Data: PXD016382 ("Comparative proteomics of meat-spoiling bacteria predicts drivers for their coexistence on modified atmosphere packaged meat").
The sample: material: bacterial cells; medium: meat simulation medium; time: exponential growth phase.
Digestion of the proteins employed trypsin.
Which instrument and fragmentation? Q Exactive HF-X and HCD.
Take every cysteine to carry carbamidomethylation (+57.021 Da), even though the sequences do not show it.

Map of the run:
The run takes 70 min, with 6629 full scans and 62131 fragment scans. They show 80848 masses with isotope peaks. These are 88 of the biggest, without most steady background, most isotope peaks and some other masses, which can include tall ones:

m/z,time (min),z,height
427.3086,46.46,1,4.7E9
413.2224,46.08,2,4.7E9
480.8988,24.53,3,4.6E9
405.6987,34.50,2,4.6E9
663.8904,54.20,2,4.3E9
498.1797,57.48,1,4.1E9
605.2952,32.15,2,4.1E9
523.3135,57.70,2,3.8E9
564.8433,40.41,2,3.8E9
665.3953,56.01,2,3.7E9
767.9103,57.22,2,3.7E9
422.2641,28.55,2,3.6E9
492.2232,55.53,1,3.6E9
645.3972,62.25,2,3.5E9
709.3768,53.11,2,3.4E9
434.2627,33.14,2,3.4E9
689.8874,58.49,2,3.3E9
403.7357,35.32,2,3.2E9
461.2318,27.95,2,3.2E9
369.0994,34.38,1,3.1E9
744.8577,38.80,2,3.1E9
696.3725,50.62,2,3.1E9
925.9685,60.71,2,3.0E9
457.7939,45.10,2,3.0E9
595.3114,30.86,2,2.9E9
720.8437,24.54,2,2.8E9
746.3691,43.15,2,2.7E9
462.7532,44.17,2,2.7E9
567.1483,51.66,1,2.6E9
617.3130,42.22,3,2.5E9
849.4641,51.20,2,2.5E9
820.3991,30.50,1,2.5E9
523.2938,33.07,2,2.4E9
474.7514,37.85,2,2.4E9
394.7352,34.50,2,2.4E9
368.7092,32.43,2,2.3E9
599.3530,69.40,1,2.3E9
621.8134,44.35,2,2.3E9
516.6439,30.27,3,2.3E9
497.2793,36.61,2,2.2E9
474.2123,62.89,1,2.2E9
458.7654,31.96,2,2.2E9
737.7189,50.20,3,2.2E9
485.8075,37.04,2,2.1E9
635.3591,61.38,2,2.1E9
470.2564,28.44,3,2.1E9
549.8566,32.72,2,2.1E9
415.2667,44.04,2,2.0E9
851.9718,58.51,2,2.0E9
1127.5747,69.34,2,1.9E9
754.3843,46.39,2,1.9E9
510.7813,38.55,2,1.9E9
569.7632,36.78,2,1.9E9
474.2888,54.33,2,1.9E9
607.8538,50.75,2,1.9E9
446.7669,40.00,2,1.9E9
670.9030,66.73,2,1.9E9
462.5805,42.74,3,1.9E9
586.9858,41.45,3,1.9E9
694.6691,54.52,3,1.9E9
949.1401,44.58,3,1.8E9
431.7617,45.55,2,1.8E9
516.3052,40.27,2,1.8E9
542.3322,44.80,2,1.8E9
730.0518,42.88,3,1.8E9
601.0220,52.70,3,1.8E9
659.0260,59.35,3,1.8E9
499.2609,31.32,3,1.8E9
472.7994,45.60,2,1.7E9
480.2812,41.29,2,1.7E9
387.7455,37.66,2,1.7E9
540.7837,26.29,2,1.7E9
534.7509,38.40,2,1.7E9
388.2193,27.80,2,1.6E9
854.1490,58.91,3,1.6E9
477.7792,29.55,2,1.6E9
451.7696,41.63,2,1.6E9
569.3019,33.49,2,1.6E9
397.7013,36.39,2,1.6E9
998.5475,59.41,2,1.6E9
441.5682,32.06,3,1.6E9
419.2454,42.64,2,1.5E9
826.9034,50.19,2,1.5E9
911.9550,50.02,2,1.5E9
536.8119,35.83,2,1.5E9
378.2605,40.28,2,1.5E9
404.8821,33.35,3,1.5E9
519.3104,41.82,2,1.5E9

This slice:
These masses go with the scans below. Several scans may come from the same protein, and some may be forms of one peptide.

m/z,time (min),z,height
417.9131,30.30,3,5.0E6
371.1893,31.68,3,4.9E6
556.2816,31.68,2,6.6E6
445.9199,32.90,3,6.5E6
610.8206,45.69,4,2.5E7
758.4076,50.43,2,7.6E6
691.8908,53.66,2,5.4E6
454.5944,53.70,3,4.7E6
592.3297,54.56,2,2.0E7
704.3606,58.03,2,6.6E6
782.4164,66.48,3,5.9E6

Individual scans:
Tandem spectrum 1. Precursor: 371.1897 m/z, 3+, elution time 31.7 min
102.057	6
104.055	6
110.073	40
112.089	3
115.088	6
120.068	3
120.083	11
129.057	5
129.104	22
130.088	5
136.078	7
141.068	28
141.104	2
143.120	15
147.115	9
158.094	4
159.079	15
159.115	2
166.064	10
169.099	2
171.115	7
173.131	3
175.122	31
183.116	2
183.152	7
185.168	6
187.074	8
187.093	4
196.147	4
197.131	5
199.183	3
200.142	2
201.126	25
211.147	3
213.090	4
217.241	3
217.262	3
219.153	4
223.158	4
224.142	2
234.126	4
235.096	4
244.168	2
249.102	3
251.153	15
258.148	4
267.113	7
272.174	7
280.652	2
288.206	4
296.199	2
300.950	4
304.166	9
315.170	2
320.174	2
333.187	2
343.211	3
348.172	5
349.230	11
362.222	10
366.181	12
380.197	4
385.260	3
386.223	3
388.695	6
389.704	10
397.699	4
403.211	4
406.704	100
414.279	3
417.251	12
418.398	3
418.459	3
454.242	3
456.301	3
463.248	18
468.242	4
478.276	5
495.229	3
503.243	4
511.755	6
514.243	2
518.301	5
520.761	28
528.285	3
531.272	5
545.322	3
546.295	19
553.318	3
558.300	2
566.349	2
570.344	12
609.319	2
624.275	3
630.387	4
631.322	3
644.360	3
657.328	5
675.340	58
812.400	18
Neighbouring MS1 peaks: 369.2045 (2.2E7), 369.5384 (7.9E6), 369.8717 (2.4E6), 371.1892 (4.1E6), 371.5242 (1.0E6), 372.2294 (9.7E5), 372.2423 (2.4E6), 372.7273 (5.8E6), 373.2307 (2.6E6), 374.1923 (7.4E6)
Fragment assignments:
175.122: y1
304.166: y2
417.251: y3
546.295: y4
675.340: y5
812.400: y6
406.704: y6^2
463.248: y7^2
520.761: y8^2
187.074: b2
158.094: y1-NH3
528.285: y4-H2O
657.328: y5-H2O
397.699: y6-H2O^2
454.242: y7-H2O^2
511.755: y8-H2O^2
159.079: a2
223.158: internal IH-CO
249.102: internal HE-H2O
251.153: internal IH
267.113: internal HE
366.181: internal DIH
380.197: internal IHE
495.229: internal DIHE
102.057: Imm-E
110.073: Imm-H
112.089: Imm-R-NH3
Top candidate: ADIHEELER
Probability: 99%
Runners-up: none
Source protein: YicC/YloC family endoribonuclease (RAK27_17130, A0AAW9K3I7)

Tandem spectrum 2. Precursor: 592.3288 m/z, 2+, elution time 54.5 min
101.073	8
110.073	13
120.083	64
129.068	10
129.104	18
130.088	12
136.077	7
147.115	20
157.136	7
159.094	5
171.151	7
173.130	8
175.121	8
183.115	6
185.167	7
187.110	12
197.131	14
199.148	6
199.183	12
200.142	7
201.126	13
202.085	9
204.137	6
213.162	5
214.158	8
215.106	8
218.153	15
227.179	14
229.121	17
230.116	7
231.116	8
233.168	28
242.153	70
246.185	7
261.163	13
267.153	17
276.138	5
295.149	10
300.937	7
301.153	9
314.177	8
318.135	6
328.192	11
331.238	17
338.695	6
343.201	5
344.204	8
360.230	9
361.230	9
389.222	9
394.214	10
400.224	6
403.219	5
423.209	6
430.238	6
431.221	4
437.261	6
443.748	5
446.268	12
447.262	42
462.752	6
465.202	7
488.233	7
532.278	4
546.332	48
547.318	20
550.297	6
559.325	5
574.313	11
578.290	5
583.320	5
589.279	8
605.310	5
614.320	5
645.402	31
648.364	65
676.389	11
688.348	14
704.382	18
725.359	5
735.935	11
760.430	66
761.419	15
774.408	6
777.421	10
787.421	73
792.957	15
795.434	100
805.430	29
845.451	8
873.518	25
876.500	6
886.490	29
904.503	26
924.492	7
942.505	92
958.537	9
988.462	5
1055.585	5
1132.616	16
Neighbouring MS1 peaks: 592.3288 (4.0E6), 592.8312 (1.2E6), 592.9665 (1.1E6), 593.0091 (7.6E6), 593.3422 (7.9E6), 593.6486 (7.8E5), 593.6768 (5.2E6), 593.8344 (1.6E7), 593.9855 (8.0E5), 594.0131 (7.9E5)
Fragment assignments:
147.115: y1
218.153: y2
331.238: y3
446.268: y4
547.318: y5
648.364: y6
795.434: y7
942.505: y8
1055.585: y9
129.068: b2
242.153: b3
389.222: b4
129.104: y1-H2O
130.088: y1-NH3
200.142: y2-H2O
201.126: y2-NH3
777.421: y7-H2O
924.492: y8-H2O
462.752: y8-H2O^2
101.073: a2
214.158: a3
361.230: a4
583.320: precursor-H2O^2
318.135: internal TTD
431.221: internal TTDL
465.202: internal FTTD
120.083: Imm-F
Top candidate: GAIFFTTDLAK
Probability: 99%
Runners-up: none
Source protein: Hypoxanthine phosphoribosyltransferase (hpt, A0AAW9K9H2)

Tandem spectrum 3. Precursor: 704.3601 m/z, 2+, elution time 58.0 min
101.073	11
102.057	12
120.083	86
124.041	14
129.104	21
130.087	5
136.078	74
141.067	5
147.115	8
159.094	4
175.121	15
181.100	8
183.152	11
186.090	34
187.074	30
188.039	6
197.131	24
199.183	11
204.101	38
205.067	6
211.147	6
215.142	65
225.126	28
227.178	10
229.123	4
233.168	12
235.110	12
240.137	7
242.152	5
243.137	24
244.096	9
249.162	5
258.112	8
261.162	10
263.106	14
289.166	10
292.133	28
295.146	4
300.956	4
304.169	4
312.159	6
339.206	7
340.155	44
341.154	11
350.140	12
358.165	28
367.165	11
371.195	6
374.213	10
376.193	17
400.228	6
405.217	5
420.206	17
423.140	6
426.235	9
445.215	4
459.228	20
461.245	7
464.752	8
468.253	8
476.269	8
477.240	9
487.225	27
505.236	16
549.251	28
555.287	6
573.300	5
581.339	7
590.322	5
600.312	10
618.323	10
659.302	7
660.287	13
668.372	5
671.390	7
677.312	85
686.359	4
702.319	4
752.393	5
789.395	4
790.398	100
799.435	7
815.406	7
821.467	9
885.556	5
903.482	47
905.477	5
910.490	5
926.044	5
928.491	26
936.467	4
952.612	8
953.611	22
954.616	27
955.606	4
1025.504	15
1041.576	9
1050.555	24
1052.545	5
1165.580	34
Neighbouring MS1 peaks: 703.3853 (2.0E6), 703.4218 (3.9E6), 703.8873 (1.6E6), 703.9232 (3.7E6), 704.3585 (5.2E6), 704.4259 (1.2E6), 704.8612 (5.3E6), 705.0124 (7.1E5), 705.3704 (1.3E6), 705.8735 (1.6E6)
Fragment assignments:
175.121: y1
289.166: y2
420.206: y3
549.251: y4
677.312: y5
790.398: y6
903.482: y7
1050.555: y8
1165.580: y9
243.137: b2
358.165: b3
505.236: b4
618.323: b5
659.302: y5-H2O
660.287: y5-NH3
225.126: b2-H2O
340.155: b3-H2O
487.225: b4-H2O
600.312: b5-H2O
102.057: a1
215.142: a2
477.240: a4
590.322: a5
199.183: internal LI-CO
227.178: internal LI
229.123: internal LD
233.168: internal FL-CO
235.110: internal DF-CO
242.152: internal IQ
258.112: internal QE
261.162: internal FL
263.106: internal DF
371.195: internal IQE
376.193: internal LDF
101.073: Imm-Q
120.083: Imm-F
Top candidate: ELDFLIQEMNR
Probability: 99%
Runners-up: none
Source protein: YicC/YloC family endoribonuclease (RAK27_17130, A0AAW9K3I7)

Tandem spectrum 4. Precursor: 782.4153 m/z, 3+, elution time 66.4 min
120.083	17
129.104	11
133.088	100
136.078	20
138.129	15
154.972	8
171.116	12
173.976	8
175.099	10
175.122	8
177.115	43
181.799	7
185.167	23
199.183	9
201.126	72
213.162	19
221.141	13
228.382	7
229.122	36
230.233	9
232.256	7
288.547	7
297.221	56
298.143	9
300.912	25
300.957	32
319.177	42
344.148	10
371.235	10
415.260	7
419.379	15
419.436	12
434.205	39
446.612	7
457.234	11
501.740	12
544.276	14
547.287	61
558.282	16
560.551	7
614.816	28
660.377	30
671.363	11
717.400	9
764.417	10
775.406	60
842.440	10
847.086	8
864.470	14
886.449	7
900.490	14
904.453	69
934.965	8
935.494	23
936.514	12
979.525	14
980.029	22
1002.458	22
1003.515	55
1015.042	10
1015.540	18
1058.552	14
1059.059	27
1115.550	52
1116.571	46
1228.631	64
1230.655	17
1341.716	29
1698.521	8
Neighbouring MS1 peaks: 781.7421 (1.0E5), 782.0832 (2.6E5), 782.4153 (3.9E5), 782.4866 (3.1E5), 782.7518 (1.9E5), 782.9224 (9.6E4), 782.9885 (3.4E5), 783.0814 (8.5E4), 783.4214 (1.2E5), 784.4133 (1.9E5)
Fragment assignments:
175.122: y1
319.177: y3
434.205: y4
547.287: y5
660.377: y6
775.406: y7
904.453: y8
1003.515: y9
900.490: y16^2
979.525: y18^2
1015.042: y19^2
1058.552: y20^2
229.122: b2
1002.458: b10
501.740: b10^2
1115.550: b11
558.282: b11^2
1228.631: b12
614.816: b12^2
1341.716: b13
671.363: b13^2
886.449: y8-H2O
298.143: b3-H2O
201.126: a2
185.167: internal IV-CO
213.162: internal IV
344.148: internal VED
457.234: internal IVED
980.029: y18^2 M+1
1015.540: y19^2 M+1
1059.059: y20^2 M+1
Top candidate: DLSASAADRDIIIVEDIIDSGR via the M+1 peak
Probability: 99%
Runners-up: none
Source protein: Hypoxanthine phosphoribosyltransferase (hpt, A0AAW9K9H2)

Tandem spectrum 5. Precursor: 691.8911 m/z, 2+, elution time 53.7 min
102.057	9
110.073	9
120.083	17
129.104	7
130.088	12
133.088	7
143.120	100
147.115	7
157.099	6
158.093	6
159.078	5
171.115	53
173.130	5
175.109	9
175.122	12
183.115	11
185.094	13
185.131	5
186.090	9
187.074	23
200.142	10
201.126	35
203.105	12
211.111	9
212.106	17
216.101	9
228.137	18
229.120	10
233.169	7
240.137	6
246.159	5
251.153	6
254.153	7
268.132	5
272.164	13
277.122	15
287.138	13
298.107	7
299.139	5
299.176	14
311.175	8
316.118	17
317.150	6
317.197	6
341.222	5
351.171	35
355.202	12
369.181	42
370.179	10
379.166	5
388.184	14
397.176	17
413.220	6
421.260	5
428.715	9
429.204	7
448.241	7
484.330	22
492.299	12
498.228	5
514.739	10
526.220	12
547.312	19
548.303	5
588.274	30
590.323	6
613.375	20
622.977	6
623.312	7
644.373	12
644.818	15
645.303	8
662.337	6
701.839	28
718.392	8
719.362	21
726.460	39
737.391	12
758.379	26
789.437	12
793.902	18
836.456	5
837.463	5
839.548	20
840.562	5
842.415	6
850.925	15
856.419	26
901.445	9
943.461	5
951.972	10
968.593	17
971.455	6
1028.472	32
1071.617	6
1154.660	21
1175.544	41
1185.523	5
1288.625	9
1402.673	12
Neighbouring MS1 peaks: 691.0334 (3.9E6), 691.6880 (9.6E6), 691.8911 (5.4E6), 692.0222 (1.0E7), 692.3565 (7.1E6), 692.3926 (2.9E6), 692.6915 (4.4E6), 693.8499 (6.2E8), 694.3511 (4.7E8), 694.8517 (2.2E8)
Fragment assignments:
175.122: y1
484.330: y4
613.375: y5
726.460: y6
839.548: y7
968.593: y8
1154.660: y10
229.120: b2
158.093: y1-NH3
211.111: b2-H2O
268.132: b3-H2O
397.176: b4-H2O
526.220: b5-H2O
102.057: a1
201.126: a2
Top candidate: EVGEEIIEPLVR
Probability: 99%
Runners-up: none
Source protein: YicC/YloC family endoribonuclease (RAK27_17130, A0AAW9K3I7)
Looks chimeric with: AVTTNALNIFGDHGDVMAAR [z=3] - b2 171.115, y2 246.159, b3 272.164, y3 317.197, y4 448.241, y5 547.312, y6 662.337, y7 719.362, y8 856.419, y9 971.455, y10 1028.472, y11 1175.544, y12 1288.625, y13 1402.673

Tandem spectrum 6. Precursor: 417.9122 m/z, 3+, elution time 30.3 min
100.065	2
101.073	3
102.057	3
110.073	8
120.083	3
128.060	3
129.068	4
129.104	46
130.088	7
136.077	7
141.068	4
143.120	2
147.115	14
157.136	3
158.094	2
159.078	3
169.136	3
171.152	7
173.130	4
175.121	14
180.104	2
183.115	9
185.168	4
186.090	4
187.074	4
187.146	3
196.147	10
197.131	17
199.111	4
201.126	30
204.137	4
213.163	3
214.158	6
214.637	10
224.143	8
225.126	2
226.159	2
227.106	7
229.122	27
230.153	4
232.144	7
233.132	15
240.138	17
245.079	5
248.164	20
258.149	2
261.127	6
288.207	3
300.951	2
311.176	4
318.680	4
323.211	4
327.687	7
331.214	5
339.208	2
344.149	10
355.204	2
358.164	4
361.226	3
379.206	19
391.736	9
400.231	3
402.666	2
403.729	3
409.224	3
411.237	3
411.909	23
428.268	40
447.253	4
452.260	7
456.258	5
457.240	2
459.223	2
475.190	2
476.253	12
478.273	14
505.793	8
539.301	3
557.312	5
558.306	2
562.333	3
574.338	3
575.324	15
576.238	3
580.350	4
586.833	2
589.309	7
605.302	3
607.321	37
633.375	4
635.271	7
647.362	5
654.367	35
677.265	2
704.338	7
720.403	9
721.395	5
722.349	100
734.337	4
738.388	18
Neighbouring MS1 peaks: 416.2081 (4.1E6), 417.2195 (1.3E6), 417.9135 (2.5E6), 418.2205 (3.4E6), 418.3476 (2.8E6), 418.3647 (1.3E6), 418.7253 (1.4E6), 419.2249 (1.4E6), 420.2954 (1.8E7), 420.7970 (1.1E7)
Fragment assignments:
175.121: y1
232.144: y2
331.214: y3
428.268: y4
214.637: y4^2
557.312: y5
654.367: y6
327.687: y6^2
391.736: y7^2
456.258: y8^2
505.793: y9^2
562.333: y10^2
158.094: y1-NH3
411.237: y4-NH3
318.680: y6-H2O^2
447.253: y8-H2O^2
224.143: b2-H2O
225.126: b2-NH3
323.211: b3-H2O
452.260: b4-H2O
580.350: b5-H2O
339.208: b6-H2O^2
403.729: b7-H2O^2
101.073: a1
214.158: a2
411.909: precursor-H2O^3
355.204: internal EKP
102.057: Imm-E
Top candidate: QLVEKPEPVGR
Probability: 99%
Runners-up: none
Source protein: YicC/YloC family endoribonuclease (RAK27_17130, A0AAW9K3I7)

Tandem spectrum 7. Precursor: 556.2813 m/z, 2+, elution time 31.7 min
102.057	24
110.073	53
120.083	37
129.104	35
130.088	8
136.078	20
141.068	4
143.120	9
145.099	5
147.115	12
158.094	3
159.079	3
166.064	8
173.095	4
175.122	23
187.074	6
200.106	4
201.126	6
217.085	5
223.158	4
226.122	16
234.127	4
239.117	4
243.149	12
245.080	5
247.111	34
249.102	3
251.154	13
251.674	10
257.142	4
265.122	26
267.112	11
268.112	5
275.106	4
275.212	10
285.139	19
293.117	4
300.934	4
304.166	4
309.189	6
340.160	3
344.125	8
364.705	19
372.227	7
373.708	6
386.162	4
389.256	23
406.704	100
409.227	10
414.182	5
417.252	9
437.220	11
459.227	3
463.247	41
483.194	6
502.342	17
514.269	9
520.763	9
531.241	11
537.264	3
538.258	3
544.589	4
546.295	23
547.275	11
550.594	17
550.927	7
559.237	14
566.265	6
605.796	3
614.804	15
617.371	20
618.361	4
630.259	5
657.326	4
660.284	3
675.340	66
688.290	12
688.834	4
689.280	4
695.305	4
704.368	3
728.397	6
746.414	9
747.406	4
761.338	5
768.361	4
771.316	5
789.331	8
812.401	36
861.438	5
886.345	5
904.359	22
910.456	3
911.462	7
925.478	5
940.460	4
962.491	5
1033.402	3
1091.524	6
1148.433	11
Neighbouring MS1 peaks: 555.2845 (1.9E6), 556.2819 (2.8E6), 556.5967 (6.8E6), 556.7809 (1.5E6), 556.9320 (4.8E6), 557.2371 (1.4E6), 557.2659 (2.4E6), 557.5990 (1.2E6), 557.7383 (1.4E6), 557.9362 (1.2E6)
The same neutral mass as scan 1, in a different charge state and at about the same time. The peaks in common include scan 1's y2, y3, y4, y5, y6, y6^2, y7^2 and y8^2.
Fragment assignments:
175.122: y1
304.166: y2
417.252: y3
546.295: y4
675.340: y5
812.401: y6
406.704: y6^2
925.478: y7
463.247: y7^2
520.763: y8^2
187.074: b2
437.220: b4
566.265: b5
695.305: b6
158.094: y1-NH3
657.326: y5-H2O
159.079: a2
409.227: a4
547.275: precursor-H2O^2
102.057: Imm-E
110.073: Imm-H
Top candidate: ADIHEELER
Probability: 99%
Runners-up: none
Source protein: YicC/YloC family endoribonuclease (RAK27_17130, A0AAW9K3I7)
Looks chimeric with: EYFHETDEDINKK [z=3] - y1 147.115, y2 275.212, b2 293.117, y3 389.256, y4 502.342, y5 617.371, y6 746.414, y7 861.438, y8 962.491

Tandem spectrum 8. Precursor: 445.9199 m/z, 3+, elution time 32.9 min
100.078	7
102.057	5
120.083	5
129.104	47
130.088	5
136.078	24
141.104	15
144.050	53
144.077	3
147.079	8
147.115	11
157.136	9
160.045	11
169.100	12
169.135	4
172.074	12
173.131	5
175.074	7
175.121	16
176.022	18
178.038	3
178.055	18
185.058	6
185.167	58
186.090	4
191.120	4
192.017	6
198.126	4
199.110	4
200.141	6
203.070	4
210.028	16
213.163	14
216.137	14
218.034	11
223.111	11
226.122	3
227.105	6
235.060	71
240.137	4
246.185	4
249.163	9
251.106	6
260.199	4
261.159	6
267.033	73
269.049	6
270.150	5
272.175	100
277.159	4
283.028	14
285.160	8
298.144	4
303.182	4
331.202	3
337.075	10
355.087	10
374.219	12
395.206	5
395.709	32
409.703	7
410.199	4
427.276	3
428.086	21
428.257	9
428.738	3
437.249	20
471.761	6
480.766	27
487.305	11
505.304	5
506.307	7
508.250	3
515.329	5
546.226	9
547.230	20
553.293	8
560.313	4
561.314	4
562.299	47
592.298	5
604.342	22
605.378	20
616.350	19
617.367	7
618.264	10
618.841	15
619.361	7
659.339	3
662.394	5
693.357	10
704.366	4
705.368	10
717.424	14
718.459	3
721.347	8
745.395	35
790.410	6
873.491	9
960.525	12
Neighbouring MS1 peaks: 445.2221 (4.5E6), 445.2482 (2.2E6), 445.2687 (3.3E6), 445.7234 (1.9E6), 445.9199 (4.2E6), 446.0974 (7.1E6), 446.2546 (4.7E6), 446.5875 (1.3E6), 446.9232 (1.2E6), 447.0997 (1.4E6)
Fragment assignments:
175.121: y1
303.182: y2
374.219: y3
487.305: y4
616.350: y5
745.395: y6
873.491: y7
437.249: y7^2
960.525: y8
480.766: y8^2
562.299: y9^2
618.841: y10^2
213.163: b2
428.738: y7-NH3^2
471.761: y8-H2O^2
553.293: y9-H2O^2
185.167: a2
508.250: internal YSKE
102.057: Imm-E
136.078: Imm-Y
Top candidate: VLYSKEELAQR
Probability: 99%
Runners-up: none
Source protein: Hypoxanthine phosphoribosyltransferase (hpt, A0AAW9K9H2)

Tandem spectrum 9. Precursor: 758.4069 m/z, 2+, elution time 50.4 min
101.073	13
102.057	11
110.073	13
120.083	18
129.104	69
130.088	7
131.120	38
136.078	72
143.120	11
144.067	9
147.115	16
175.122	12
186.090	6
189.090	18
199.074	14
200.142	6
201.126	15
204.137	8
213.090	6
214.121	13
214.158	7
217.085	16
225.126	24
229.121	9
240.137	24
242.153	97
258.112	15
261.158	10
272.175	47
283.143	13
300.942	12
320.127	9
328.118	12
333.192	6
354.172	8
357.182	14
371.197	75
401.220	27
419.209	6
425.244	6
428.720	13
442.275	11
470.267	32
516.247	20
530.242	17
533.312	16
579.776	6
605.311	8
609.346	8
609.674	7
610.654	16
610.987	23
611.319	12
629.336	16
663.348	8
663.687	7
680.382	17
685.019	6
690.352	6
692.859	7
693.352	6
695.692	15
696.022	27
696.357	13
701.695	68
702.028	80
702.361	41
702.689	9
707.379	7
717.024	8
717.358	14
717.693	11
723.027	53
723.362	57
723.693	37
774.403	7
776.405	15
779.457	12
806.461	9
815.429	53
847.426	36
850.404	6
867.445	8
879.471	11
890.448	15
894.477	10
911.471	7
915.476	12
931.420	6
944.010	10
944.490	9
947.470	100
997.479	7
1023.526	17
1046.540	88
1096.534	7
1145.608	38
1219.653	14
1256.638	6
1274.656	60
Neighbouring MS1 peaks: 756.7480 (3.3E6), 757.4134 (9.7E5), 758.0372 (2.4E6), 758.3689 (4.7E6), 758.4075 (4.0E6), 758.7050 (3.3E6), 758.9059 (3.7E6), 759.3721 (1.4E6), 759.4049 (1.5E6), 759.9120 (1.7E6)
Fragment assignments:
175.122: y1
272.175: y2
401.220: y3
516.247: y4
629.336: y5
776.405: y6
890.448: y7
947.470: y8
1046.540: y9
1145.608: y10
1274.656: y11
242.153: b2
371.197: b3
470.267: b4
611.319: y5-H2O
1256.638: y11-H2O
692.859: y12-H2O^2
693.352: y12-NH3^2
225.126: b2-NH3
354.172: b3-NH3
214.158: a2
442.275: a4
357.182: internal QEV
101.073: Imm-Q
102.057: Imm-E
120.083: Imm-F
Top candidate: LQEVVGNFIDEPR
Probability: 99%
Runners-up: none
Source protein: YicC/YloC family endoribonuclease (RAK27_17130, A0AAW9K3I7)

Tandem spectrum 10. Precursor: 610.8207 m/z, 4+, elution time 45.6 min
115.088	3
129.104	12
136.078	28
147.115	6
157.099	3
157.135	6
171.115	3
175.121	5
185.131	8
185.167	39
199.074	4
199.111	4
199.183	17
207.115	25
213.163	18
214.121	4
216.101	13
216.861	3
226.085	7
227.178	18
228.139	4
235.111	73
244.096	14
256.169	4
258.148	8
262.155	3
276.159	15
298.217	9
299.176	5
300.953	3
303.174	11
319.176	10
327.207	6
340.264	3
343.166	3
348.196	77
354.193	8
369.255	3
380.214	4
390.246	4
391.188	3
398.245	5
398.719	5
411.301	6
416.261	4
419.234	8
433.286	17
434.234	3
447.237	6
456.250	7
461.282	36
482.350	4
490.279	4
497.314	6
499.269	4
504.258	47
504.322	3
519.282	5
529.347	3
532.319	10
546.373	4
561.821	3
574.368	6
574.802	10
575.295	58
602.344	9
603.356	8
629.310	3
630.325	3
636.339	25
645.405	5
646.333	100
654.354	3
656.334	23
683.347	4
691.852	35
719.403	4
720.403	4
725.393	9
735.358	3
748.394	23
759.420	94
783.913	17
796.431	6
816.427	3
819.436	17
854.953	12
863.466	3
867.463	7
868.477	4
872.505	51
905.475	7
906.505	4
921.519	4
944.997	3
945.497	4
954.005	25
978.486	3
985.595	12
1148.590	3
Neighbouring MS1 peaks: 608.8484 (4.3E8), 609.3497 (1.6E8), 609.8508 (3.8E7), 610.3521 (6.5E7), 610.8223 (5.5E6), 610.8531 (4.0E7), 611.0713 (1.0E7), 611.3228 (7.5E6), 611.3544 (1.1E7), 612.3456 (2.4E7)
Fragment assignments: none
Top candidate: unidentified

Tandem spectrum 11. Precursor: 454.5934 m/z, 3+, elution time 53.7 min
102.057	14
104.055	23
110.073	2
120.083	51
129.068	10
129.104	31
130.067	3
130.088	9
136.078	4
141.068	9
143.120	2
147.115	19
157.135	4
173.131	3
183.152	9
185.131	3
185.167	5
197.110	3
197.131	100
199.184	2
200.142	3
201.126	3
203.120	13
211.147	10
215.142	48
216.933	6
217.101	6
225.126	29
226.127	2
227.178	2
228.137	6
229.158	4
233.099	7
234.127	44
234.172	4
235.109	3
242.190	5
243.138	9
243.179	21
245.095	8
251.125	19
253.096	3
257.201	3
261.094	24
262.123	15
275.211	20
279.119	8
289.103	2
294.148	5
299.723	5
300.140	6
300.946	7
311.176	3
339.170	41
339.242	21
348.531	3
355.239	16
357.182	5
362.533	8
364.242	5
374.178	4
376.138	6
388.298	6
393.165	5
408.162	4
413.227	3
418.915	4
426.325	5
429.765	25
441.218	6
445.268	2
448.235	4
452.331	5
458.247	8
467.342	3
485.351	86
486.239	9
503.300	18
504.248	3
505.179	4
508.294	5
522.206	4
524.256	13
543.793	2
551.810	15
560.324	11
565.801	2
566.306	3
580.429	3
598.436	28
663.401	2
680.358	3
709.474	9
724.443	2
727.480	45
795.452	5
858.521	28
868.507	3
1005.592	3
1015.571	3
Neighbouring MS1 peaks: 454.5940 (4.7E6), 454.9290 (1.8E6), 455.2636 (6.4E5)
Fragment assignments:
147.115: y1
275.211: y2
388.298: y3
485.351: y4
243.179: y4^2
598.436: y5
299.723: y5^2
727.480: y6
364.242: y6^2
858.521: y7
429.765: y7^2
1005.592: y8
503.300: y8^2
560.324: y9^2
243.138: b2
357.182: b3
504.248: b4
129.104: y1-H2O
130.088: y1-NH3
257.201: y2-H2O
467.342: y4-H2O
709.474: y6-H2O
355.239: y6-H2O^2
551.810: y9-NH3^2
225.126: b2-H2O
339.170: b3-H2O
486.239: b4-H2O
102.057: a1
215.142: a2
183.152: internal LP-CO
200.142: internal LN-CO
211.147: internal LP
228.137: internal LN
233.099: internal ME-CO
234.127: internal NF-CO
242.190: internal LK
251.125: internal FM-CO
261.094: internal ME
262.123: internal NF
279.119: internal FM
339.242: internal PLK
374.178: internal MEL
393.165: internal NFM
408.162: internal FME
452.331: internal LPLK
522.206: internal NFME
104.055: Imm-M
120.083: Imm-F
226.127: b2-H2O M+1
Top candidate: ELNFMELPLKK
Probability: 99%
Runners-up: none
Source protein: YicC/YloC family endoribonuclease (RAK27_17130, A0AAW9K3I7)

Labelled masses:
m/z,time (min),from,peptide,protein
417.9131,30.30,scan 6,QLVEKPEPVGR,YicC/YloC family endoribonuclease (A0AAW9K3I7)
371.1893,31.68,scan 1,ADIHEELER,YicC/YloC family endoribonuclease (A0AAW9K3I7)
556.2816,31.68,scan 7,ADIHEELER,YicC/YloC family endoribonuclease (A0AAW9K3I7)
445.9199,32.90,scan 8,VLYSKEELAQR,hpt
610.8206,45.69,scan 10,unknown,-
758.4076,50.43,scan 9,LQEVVGNFIDEPR,YicC/YloC family endoribonuclease (A0AAW9K3I7)
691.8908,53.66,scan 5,EVGEEIIEPLVR,YicC/YloC family endoribonuclease (A0AAW9K3I7)
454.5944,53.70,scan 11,ELNFMELPLKK,YicC/YloC family endoribonuclease (A0AAW9K3I7)
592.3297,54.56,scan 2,GAIFFTTDLAK,hpt
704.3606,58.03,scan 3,ELDFLIQEMNR,YicC/YloC family endoribonuclease (A0AAW9K3I7)
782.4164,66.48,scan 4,DLSASAADRDIIIVEDIIDSGR via the M+1 peak,hpt

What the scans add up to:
- Scans 1, 3, 5, 6, 7, 9 and 11: 6 peptides of YicC/YloC family endoribonuclease (RAK27_17130, A0AAW9K3I7). These scans cover residues 40-50, 126-137, 195-207, 219-227 and 237-258 of its 294 residues.
- Scans 2, 4 and 8: 3 peptides of Hypoxanthine phosphoribosyltransferase (hpt, A0AAW9K9H2). These scans cover residues 9-19, 44-54 and 85-106 of its 179 residues.